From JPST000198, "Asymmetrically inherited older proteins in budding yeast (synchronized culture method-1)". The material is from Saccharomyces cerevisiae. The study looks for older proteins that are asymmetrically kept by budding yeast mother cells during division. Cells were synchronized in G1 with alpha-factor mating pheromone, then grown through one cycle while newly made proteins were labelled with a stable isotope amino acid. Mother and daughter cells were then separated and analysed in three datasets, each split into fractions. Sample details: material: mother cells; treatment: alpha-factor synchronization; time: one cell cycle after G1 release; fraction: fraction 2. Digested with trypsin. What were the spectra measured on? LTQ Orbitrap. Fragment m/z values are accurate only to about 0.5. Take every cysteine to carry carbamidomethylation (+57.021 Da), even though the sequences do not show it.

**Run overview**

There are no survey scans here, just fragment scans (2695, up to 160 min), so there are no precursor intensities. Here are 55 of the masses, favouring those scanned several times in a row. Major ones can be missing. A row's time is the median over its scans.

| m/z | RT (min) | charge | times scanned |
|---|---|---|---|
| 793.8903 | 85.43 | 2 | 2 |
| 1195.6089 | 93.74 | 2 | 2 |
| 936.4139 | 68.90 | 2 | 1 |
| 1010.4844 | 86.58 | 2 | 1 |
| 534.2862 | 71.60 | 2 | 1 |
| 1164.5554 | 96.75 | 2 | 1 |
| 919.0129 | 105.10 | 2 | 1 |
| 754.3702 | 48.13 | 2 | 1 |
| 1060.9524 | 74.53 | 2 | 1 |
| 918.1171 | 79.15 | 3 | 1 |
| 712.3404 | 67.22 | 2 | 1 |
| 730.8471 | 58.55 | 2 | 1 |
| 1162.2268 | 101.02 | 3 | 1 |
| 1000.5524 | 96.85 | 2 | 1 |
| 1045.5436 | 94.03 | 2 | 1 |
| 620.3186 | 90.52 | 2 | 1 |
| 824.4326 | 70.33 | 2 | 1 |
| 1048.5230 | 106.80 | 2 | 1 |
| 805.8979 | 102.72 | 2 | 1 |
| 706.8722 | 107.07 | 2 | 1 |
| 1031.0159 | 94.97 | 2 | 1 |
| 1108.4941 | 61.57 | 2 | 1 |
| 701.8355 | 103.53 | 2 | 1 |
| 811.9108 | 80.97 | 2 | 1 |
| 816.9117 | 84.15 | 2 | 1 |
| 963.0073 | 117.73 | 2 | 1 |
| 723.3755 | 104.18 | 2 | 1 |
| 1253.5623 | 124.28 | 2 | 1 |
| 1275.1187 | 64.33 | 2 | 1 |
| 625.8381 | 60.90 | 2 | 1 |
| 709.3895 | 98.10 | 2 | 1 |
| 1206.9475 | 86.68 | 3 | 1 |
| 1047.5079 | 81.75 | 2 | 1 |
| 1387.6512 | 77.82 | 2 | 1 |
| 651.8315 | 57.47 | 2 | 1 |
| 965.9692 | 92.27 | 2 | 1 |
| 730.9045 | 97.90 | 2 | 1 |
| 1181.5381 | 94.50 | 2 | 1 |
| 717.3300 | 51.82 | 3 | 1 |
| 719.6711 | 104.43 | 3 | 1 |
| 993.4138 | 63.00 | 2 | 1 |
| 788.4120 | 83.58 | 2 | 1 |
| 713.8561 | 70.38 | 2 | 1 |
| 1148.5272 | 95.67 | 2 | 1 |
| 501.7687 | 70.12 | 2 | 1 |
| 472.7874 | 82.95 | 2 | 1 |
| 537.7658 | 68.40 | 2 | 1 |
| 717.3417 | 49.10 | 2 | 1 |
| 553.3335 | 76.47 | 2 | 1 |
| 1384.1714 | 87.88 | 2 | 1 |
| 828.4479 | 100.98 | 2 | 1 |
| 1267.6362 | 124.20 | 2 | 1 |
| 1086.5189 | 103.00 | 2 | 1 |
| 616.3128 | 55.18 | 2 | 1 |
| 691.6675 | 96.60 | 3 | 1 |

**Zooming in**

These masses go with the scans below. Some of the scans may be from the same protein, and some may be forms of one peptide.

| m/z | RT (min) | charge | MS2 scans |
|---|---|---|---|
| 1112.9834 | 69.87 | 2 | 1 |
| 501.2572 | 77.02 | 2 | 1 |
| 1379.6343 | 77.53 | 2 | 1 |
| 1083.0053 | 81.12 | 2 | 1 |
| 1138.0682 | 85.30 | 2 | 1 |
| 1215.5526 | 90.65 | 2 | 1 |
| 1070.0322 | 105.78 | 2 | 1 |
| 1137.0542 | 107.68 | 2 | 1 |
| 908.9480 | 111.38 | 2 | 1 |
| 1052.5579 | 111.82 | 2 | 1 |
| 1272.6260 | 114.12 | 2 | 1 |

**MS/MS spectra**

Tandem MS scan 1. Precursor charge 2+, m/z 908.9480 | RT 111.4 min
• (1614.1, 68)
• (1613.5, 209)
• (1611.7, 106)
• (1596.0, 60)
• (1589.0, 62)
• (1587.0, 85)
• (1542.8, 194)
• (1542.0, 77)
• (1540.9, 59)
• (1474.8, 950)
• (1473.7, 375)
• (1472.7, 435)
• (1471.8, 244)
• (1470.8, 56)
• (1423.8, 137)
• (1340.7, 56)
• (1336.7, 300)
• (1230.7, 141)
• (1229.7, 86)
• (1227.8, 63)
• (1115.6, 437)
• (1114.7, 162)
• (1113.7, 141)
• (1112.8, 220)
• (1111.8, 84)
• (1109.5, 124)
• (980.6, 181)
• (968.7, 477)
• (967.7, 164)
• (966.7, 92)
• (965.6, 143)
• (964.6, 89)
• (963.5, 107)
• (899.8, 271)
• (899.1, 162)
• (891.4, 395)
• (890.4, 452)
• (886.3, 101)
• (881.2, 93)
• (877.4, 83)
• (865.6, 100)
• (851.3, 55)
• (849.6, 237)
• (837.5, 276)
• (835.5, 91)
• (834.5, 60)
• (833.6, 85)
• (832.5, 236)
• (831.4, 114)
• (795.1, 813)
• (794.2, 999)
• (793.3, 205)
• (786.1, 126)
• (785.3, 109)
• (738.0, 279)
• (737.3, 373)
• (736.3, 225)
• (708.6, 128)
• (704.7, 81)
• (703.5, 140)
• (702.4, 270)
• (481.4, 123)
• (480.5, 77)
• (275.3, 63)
Identified fragments: no ion series assigned
Best hit: no peptide assigned

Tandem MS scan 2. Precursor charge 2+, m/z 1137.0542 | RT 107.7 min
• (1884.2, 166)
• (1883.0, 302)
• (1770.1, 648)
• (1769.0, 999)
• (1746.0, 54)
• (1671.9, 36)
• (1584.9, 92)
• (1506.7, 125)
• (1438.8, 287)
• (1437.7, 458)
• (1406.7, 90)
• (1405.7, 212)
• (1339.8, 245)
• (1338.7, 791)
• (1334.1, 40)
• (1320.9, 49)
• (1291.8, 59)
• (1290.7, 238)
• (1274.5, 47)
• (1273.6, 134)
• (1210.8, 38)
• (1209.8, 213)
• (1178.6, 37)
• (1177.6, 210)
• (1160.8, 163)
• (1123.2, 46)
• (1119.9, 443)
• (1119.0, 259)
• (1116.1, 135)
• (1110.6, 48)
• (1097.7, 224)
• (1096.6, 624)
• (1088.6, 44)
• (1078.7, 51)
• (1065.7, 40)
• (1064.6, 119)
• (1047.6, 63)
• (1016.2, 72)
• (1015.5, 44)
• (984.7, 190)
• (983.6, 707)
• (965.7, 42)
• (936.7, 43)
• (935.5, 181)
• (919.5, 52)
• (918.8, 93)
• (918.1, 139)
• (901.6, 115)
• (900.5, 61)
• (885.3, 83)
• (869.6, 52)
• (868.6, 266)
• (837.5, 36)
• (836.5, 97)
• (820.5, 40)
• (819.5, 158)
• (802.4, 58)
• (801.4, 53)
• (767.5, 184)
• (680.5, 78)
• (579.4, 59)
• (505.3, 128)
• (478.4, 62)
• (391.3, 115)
Identified fragments: 478.4 y4, 579.4 y5, 680.5 y6, 767.5 y7, 868.6 y8, 983.6 y9, 1096.6 y10, 1209.8 y11, 1338.7 y12, 1437.7 y13, 1584.9 y14, 1671.9 y15, 1769.0 y16, 885.3 y16^2, 1883.0 y17, 505.3 b4, 935.5 b8, 1064.6 b9, 1177.6 b10, 1290.7 b11, 1405.7 b12, 1506.7 b13, 1078.7 y10-18, 819.5 b7-17, 1047.6 b9-17, 391.3 y3 or b3, 836.5 b7 or y15^2, 820.5 b7-17+i, 869.6 y8+i, 936.7 b8+i, 984.7 y9+i, 1065.7 b9+i, 1097.7 y10+i, 1178.6 b10+i, 1210.8 y11+i, 1291.8 b11+i, 1339.8 y12+i, 1406.7 b12+i, 1438.8 y13+i, 1770.1 y16+i, 1884.2 y17+i
Best hit: NEFNPSFVEILDTSTTSFPK, 99%
Protein: Proteasome activator BLM10 (BLM10, P43583)

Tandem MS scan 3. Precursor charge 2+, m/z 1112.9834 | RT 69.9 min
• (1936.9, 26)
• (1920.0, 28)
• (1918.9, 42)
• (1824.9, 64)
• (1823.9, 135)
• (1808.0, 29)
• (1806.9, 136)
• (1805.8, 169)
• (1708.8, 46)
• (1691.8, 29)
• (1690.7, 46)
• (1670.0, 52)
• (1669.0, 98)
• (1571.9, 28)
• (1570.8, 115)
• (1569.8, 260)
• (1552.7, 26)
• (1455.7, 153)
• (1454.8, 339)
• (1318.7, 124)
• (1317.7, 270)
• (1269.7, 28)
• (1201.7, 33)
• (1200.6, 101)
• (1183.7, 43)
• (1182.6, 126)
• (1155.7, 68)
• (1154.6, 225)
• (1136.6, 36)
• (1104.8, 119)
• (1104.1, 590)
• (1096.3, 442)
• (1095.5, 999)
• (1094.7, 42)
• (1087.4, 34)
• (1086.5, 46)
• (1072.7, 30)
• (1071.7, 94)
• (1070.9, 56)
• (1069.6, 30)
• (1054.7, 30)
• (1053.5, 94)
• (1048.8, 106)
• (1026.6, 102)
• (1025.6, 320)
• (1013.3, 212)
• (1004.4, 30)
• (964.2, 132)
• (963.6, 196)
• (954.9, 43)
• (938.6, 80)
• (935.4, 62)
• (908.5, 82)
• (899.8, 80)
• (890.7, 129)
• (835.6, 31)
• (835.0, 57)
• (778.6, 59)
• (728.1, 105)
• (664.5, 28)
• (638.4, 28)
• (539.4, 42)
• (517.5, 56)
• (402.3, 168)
Identified fragments: 402.3 y3, 517.5 y4, 664.5 y5, 778.6 y6, 938.6 y7, 1025.6 y8, 1154.6 y9, 1317.7 y10, 1454.8 y11, 728.1 y11^2, 1569.8 y12, 1669.0 y13, 835.0 y13^2, 899.8 y14^2, 963.6 y16^2, 1013.3 y17^2, 1048.8 y18^2, 908.5 b9, 1071.7 b10, 1200.6 b11, 1708.8 b15, 1823.9 b16, 1936.9 b17, 1136.6 y9-18, 1552.7 y12-17, 539.4 b6-18, 638.4 b7-18, 1053.5 b10-18, 1182.6 b11-18, 1269.7 b12-18, 1690.7 b15-18, 1805.8 b16-18, 1918.9 b17-18, 1104.1 precursor-18^2, 1104.8 precursor-17^2, 1026.6 y8+i, 1054.7 b10-18+i, 1072.7 b10+i, 1155.7 y9+i, 1183.7 b11-18+i, 1201.7 b11+i, 1318.7 y10+i, 1455.7 y11+i, 1570.8 y12+i, 1670.0 y13+i, 1806.9 b16-18+i, 1824.9 b16+i
Best hit: EAVGAEVDHYESCNFDINR, 99%
Protein: Carboxypeptidase Y (PRC1, P00729)

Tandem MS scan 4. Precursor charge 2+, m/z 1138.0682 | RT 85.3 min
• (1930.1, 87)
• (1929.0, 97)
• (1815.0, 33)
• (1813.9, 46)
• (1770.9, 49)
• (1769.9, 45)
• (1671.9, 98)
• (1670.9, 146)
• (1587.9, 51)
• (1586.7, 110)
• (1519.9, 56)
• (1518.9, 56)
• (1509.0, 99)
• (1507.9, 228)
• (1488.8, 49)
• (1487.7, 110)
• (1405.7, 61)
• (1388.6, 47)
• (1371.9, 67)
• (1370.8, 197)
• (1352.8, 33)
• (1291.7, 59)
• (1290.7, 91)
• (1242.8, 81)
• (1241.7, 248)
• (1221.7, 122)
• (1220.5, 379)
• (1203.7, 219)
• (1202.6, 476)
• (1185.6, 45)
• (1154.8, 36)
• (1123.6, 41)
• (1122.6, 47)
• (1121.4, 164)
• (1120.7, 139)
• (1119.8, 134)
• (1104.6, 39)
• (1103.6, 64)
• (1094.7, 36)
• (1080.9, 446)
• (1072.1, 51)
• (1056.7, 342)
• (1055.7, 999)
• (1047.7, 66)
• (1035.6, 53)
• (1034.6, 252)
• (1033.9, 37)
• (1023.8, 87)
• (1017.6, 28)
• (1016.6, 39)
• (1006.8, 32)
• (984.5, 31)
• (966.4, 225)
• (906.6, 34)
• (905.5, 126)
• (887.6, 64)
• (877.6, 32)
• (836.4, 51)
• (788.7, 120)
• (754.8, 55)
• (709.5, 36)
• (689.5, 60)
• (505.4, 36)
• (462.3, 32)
Identified fragments: 462.3 y4, 689.5 y6, 788.7 y7, 887.6 y8, 1055.7 y10, 1154.8 y11, 1241.7 y12, 1370.8 y13, 1507.9 y14, 1670.9 y15, 966.4 y17^2, 1023.8 y18^2, 1080.9 y19^2, 905.5 b7, 1034.6 b8, 1121.4 b9, 1220.5 b10, 1388.6 b12, 1487.7 b13, 1586.7 b14, 1813.9 b16, 1929.0 b17, 1352.8 y13-18, 1016.6 b8-18, 1103.6 b9-18, 1202.6 b10-18, 877.6 a7, 906.6 b7+i, 1035.6 b8+i, 1056.7 y10+i, 1122.6 b9+i, 1221.7 b10+i, 1242.8 y12+i, 1371.9 y13+i, 1488.8 b13+i, 1509.0 y14+i, 1671.9 y15+i, 1815.0 b16+i, 1930.1 b17+i
Best hit: DNDFIYHESVPAVVQVDSIK, 99%
Protein: Vacuolar-sorting protein BRO1 (BRO1, P48582)

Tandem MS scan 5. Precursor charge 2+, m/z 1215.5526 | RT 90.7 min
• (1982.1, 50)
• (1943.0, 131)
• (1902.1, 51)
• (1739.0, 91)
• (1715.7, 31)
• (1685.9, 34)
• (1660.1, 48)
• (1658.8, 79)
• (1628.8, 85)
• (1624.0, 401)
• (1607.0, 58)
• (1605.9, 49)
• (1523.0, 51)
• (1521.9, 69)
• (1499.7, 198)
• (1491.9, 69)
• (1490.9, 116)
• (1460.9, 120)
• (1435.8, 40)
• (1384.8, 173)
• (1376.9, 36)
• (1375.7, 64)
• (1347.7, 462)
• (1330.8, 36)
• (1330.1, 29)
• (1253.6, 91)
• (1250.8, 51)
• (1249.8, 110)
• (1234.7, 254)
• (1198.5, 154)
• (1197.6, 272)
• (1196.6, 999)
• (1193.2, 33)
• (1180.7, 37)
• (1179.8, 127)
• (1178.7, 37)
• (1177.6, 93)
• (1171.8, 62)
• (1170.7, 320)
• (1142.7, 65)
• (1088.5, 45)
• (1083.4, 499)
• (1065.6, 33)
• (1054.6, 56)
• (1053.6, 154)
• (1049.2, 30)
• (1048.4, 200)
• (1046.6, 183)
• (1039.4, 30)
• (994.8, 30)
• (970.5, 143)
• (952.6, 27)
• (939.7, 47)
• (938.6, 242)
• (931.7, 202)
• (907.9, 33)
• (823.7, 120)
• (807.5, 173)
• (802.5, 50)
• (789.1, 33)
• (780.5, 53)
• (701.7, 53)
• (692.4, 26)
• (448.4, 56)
Identified fragments: 802.5 y7, 931.7 y8, 1046.6 y9, 1177.6 y10, 1234.7 y11, 1347.7 y12, 1460.9 y13, 1624.0 y14, 1739.0 y15, 1902.1 y16, 692.4 b5, 807.5 b6, 970.5 b7, 1083.4 b8, 1196.6 b9, 1253.6 b10, 1384.8 b11, 1499.7 b12, 1628.8 b13, 1715.7 b14, 1943.0 b16, 1142.7 b19^2, 1330.8 y12-17, 1605.9 y14-18, 1607.0 y14-17, 952.6 b7-18, 1065.6 b8-18, 1197.6 b9+i
Best hit: HFDEYDYIIGMDESNINNLK, 99%
Protein: Low molecular weight phosphotyrosine protein phosphatase (LTP1, P40347)

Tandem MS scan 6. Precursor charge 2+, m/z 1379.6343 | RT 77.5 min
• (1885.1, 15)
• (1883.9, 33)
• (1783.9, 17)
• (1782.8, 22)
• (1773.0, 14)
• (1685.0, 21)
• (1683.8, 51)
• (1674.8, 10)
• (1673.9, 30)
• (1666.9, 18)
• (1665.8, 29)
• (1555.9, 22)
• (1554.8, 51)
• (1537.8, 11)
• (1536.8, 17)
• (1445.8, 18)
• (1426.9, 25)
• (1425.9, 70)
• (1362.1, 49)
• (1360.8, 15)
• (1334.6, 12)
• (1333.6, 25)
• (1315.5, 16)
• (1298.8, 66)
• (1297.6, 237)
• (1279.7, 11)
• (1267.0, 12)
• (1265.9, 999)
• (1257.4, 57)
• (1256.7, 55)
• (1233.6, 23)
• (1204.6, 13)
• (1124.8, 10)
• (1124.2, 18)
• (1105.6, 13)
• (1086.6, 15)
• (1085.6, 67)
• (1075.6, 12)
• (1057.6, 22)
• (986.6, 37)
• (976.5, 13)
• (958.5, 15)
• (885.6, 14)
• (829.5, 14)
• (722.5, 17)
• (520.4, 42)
Identified fragments: 520.4 y5, 722.5 y7, 986.6 y9, 1085.6 y10, 1297.6 y12, 1425.9 y13, 1554.8 y14, 1683.8 y15, 1782.8 y16, 1883.9 y17, 1265.9 y23^2, 976.5 b9, 1075.6 b10, 1204.6 b11, 1333.6 b12, 1673.9 b15, 1279.7 y12-18, 1536.8 y14-18, 1665.8 y15-18, 1256.7 y23-18^2, 958.5 b9-18, 1057.6 b10-18, 1086.6 y10+i, 1298.8 y12+i, 1334.6 b12+i, 1426.9 y13+i, 1555.9 y14+i, 1674.8 b15+i, 1685.0 y15+i, 1783.9 y16+i, 1885.1 y17+i
Best hit: IDPSVTMMTVEEKPDVTYSDVGGCK, 99%
Protein: 26S proteasome regulatory subunit 7 homolog (RPT1, P33299)

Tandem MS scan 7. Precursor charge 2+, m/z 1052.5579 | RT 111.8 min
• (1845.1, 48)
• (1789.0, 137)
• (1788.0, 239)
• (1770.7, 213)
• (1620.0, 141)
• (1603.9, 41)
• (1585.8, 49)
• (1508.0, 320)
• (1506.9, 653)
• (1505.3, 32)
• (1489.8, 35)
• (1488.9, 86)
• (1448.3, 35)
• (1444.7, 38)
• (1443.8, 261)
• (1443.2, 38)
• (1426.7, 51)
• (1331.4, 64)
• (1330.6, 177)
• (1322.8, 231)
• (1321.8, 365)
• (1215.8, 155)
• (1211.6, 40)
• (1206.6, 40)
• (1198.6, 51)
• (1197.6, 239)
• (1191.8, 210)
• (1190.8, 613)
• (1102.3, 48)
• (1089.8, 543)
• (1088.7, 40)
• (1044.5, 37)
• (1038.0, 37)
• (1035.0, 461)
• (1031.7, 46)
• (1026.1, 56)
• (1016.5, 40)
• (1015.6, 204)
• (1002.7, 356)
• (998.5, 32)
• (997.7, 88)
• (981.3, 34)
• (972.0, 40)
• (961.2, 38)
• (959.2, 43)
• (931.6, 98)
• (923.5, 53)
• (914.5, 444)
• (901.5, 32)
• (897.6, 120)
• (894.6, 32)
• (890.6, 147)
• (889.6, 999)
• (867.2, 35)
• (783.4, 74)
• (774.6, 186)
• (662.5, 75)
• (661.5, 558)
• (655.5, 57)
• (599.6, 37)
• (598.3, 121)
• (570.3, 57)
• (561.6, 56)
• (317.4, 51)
Identified fragments: 317.4 y3, 661.5 y6, 774.6 y7, 889.6 y8, 1002.7 y9, 1089.8 y10, 1190.8 y11, 1321.8 y12, 1506.9 y14, 1620.0 y15, 867.2 y16^2, 931.6 y17^2, 598.3 b5, 655.5 b6, 783.4 b7, 914.5 b8, 1015.6 b9, 1215.8 b11, 1330.6 b12, 1443.8 b13, 1603.9 b14, 1788.0 b16, 1488.9 y14-18, 897.6 b8-17, 997.7 b9-18, 1197.6 b11-18, 1426.7 b13-17, 1585.8 b14-18, 570.3 a5, 662.5 y6+i, 890.6 y8+i, 1016.5 b9+i, 1191.8 y11+i, 1198.6 b11-18+i, 1322.8 y12+i, 1331.4 b12+i, 1444.7 b13+i, 1508.0 y14+i, 1789.0 b16+i
Best hit: IEELLGQMTSLDICALGIK, 99%
Protein: Reduced viability upon starvation protein 161 (RVS161, P25343)

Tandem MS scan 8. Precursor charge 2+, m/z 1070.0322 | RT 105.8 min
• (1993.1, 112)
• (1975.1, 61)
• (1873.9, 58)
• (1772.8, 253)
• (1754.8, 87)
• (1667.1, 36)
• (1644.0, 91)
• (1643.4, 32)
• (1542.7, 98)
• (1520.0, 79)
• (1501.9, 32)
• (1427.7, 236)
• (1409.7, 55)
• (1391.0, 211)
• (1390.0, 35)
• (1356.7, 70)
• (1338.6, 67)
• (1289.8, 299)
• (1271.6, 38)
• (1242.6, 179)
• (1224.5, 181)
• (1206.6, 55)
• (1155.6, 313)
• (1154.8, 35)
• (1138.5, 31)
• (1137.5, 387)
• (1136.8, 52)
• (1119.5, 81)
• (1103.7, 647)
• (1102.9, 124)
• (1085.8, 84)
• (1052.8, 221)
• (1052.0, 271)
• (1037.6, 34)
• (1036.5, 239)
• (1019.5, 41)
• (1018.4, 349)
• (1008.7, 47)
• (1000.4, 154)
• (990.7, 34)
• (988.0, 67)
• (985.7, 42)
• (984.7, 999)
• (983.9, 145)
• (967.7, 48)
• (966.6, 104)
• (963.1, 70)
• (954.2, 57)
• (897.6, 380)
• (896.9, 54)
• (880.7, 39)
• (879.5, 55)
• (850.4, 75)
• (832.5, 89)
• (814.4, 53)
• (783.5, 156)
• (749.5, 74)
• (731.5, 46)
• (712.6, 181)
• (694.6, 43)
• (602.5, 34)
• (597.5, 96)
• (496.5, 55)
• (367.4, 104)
Identified fragments: 990.7 y9, 1103.7 y10, 1289.8 y11, 1391.0 y12, 963.1 y16^2, 749.5 b6, 850.4 b7, 1036.5 b8, 1993.1 b17, 1085.8 y10-18, 1271.6 y11-18, 1501.9 y13-18, 954.2 y16-18^2, 602.5 b5-18, 731.5 b6-18, 832.5 b7-18, 1975.1 b17-18, 1008.7 a8, 1037.6 b8+i
Best hit: TIEEFETWLSNADIETLK, 99%
Protein: a variant or close relative of Cysteine--tRNA ligase (YNL247W, P53852)

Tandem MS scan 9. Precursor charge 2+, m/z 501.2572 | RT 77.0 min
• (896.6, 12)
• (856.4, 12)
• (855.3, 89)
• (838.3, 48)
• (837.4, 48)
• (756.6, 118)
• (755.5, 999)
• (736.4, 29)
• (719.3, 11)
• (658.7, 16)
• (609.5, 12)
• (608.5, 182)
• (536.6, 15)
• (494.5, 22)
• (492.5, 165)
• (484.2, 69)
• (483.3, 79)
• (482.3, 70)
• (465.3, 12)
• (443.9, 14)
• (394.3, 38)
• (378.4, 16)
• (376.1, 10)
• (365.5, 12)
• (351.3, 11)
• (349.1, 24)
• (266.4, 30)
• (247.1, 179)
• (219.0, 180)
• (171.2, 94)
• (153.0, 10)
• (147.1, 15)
Identified fragments: 266.4 y2, 494.5 y4, 608.5 y5, 755.5 y6, 247.1 b2, 394.3 b3, 736.4 b6, 219.0 a2, 492.5 precursor-18^2, 609.5 y5+i, 756.6 y6+i
Best hit: DMFNEVLK(+6), 99%
Protein: Acetyl-CoA carboxylase (ACC1, Q00955)

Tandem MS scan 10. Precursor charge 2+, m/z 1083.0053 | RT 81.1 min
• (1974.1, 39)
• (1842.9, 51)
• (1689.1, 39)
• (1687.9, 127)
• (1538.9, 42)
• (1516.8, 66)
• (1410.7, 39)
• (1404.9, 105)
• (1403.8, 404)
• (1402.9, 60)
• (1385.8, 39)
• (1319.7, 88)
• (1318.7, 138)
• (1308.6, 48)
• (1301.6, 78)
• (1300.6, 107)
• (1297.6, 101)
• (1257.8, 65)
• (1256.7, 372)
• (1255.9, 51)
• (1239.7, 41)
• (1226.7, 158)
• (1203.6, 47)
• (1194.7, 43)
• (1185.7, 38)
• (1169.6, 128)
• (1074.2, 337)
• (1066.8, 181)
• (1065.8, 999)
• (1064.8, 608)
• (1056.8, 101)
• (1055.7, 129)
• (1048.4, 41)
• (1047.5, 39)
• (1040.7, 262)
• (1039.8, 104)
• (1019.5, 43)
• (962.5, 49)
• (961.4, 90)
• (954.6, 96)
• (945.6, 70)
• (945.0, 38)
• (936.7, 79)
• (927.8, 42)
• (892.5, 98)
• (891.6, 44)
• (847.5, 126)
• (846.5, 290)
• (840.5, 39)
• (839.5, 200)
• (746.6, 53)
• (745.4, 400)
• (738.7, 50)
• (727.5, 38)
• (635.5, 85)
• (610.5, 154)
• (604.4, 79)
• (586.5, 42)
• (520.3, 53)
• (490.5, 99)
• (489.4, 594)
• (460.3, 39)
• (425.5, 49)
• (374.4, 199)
Identified fragments: 425.5 y3, 610.5 y5, 839.5 y7, 954.6 y8, 1055.7 y9, 1169.6 y10, 1256.7 y11, 1403.8 y12, 1516.8 y13, 1687.9 y15, 945.6 y17^2, 1239.7 y11-17, 1385.8 y12-18, 460.3 b4-18, 745.4 b7-17, 891.6 b8-18, 892.5 b8-17, 1194.7 b11-17, 1308.6 b12-18, 1410.7 b13-17, 1538.9 b14-17, 1074.2 precursor-18^2, 840.5 y7+i, 1056.8 y9+i, 1257.8 y11+i, 1404.9 y12+i, 1689.1 y15+i
Best hit: QFSDGNIFSNTDTQGQLMR(+6), 99%
Protein: Vacuolar-sorting protein BRO1 (BRO1, P48582)

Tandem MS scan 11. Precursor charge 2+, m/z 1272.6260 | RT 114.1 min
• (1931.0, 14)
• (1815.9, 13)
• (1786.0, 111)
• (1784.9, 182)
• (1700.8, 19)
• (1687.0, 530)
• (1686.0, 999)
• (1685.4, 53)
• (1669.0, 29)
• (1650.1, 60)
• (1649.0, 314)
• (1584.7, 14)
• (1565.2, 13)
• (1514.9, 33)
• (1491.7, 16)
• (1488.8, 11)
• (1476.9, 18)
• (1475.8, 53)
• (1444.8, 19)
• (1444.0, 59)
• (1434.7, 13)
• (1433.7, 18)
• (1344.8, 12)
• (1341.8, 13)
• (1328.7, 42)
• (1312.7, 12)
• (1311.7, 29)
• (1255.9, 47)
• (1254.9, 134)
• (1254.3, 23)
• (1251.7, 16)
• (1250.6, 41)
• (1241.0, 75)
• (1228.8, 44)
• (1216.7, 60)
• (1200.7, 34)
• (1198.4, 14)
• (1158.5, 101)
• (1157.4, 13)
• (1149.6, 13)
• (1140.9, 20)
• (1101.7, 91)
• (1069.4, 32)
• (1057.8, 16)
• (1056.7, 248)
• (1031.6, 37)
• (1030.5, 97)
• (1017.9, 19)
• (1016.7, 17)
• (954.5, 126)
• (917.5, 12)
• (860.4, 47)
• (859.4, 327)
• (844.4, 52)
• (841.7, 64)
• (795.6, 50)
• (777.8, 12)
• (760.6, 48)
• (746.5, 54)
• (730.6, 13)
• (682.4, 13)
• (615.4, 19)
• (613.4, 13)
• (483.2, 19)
Identified fragments: 844.4 y8, 1030.5 y9, 1101.7 y10, 1200.7 y11, 1328.7 y12, 1475.8 y13, 1686.0 y15, 1784.9 y16, 760.6 b7, 859.4 b8, 1216.7 b11, 1444.0 b13, 1514.9 b14, 1311.7 y12-17, 1669.0 y15-17, 841.7 b8-18, 860.4 b8+i, 1031.6 y9+i, 1312.7 y12-17+i, 1444.8 b13+i, 1476.9 y13+i, 1687.0 y15+i, 1786.0 y16+i
Best hit: IGM(ox)AEEIVPLFQVAWNDAANPDK, 90%
Protein: Acetyl-CoA carboxylase (ACC1, Q00955)

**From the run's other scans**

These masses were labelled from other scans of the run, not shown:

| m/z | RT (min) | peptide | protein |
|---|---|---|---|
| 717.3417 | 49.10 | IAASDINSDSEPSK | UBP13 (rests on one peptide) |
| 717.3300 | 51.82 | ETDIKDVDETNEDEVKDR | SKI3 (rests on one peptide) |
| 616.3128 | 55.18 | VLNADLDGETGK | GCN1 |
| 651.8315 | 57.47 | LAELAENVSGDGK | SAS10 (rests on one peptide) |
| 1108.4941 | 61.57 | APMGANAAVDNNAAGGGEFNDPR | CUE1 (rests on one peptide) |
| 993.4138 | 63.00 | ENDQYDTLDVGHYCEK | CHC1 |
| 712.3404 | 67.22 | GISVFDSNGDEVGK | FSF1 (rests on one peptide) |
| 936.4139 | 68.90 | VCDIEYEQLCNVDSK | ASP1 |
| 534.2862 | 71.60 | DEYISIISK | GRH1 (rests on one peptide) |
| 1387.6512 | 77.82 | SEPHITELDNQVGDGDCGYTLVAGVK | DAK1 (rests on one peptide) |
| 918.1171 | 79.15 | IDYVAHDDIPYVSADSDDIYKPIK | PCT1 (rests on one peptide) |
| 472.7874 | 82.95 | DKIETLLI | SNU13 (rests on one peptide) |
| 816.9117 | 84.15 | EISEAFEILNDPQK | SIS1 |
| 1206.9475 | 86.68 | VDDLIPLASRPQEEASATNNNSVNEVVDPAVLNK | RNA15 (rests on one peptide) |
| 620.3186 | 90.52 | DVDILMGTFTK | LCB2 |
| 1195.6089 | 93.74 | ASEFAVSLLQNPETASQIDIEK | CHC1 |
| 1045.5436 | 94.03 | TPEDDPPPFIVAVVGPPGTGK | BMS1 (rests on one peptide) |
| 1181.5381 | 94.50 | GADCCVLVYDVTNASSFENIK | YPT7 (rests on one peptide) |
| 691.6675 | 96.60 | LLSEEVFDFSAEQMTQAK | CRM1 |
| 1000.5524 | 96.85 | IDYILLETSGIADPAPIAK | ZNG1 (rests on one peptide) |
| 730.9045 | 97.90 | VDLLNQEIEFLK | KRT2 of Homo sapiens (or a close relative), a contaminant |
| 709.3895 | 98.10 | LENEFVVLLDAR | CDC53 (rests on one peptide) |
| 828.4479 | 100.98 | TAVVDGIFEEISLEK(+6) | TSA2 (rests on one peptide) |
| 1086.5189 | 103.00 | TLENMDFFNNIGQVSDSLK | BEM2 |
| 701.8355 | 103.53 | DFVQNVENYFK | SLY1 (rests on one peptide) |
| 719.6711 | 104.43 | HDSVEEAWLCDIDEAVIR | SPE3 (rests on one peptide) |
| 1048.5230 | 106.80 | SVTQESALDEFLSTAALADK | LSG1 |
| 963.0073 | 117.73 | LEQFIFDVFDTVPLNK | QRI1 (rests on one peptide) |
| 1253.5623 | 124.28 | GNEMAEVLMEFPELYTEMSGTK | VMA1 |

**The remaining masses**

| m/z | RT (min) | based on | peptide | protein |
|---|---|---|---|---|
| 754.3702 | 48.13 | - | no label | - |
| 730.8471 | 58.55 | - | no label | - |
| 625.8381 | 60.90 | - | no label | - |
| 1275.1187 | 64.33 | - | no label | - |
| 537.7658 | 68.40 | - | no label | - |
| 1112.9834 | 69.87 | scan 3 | EAVGAEVDHYESCNFDINR | PRC1 |
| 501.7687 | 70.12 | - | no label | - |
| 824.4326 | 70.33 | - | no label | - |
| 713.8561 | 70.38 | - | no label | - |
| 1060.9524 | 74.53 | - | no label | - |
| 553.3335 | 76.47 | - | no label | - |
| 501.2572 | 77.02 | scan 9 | DMFNEVLK(+6) | ACC1 |
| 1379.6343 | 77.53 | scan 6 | IDPSVTMMTVEEKPDVTYSDVGGCK | RPT1 |
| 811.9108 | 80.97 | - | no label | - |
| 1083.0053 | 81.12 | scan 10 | QFSDGNIFSNTDTQGQLMR(+6) | BRO1 |
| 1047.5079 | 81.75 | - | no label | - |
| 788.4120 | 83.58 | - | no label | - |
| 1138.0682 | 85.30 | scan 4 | DNDFIYHESVPAVVQVDSIK | BRO1 |
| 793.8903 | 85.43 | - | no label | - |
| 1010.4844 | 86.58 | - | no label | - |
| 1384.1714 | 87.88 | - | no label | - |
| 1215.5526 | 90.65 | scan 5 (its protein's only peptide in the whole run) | HFDEYDYIIGMDESNINNLK | LTP1 (rests on one peptide) |
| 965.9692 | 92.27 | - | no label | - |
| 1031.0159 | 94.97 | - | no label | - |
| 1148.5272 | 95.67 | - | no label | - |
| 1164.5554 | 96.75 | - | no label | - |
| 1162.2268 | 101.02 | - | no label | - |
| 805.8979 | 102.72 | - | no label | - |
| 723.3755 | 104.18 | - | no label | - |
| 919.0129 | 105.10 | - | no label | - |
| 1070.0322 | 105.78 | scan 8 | TIEEFETWLSNADIETLK | a variant or close relative of YNL247W |
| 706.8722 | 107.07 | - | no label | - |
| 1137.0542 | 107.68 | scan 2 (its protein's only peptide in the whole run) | NEFNPSFVEILDTSTTSFPK | BLM10 (rests on one peptide) |
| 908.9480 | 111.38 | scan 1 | no label | - |
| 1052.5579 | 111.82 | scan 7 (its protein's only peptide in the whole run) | IEELLGQMTSLDICALGIK | RVS161 (rests on one peptide) |
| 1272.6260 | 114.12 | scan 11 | IGM(ox)AEEIVPLFQVAWNDAANPDK | ACC1 |
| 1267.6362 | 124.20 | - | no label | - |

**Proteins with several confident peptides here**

- Scans 4 and 10: 2 peptides of Vacuolar-sorting protein BRO1 (BRO1, P48582). These scans cover residues 315-334 and 419-437 of its 844 residues.
- Scans 9 and 11: 2 peptides of Acetyl-CoA carboxylase (ACC1, Q00955). These scans cover residues 1629-1651 and 1962-1969 of its 2233 residues.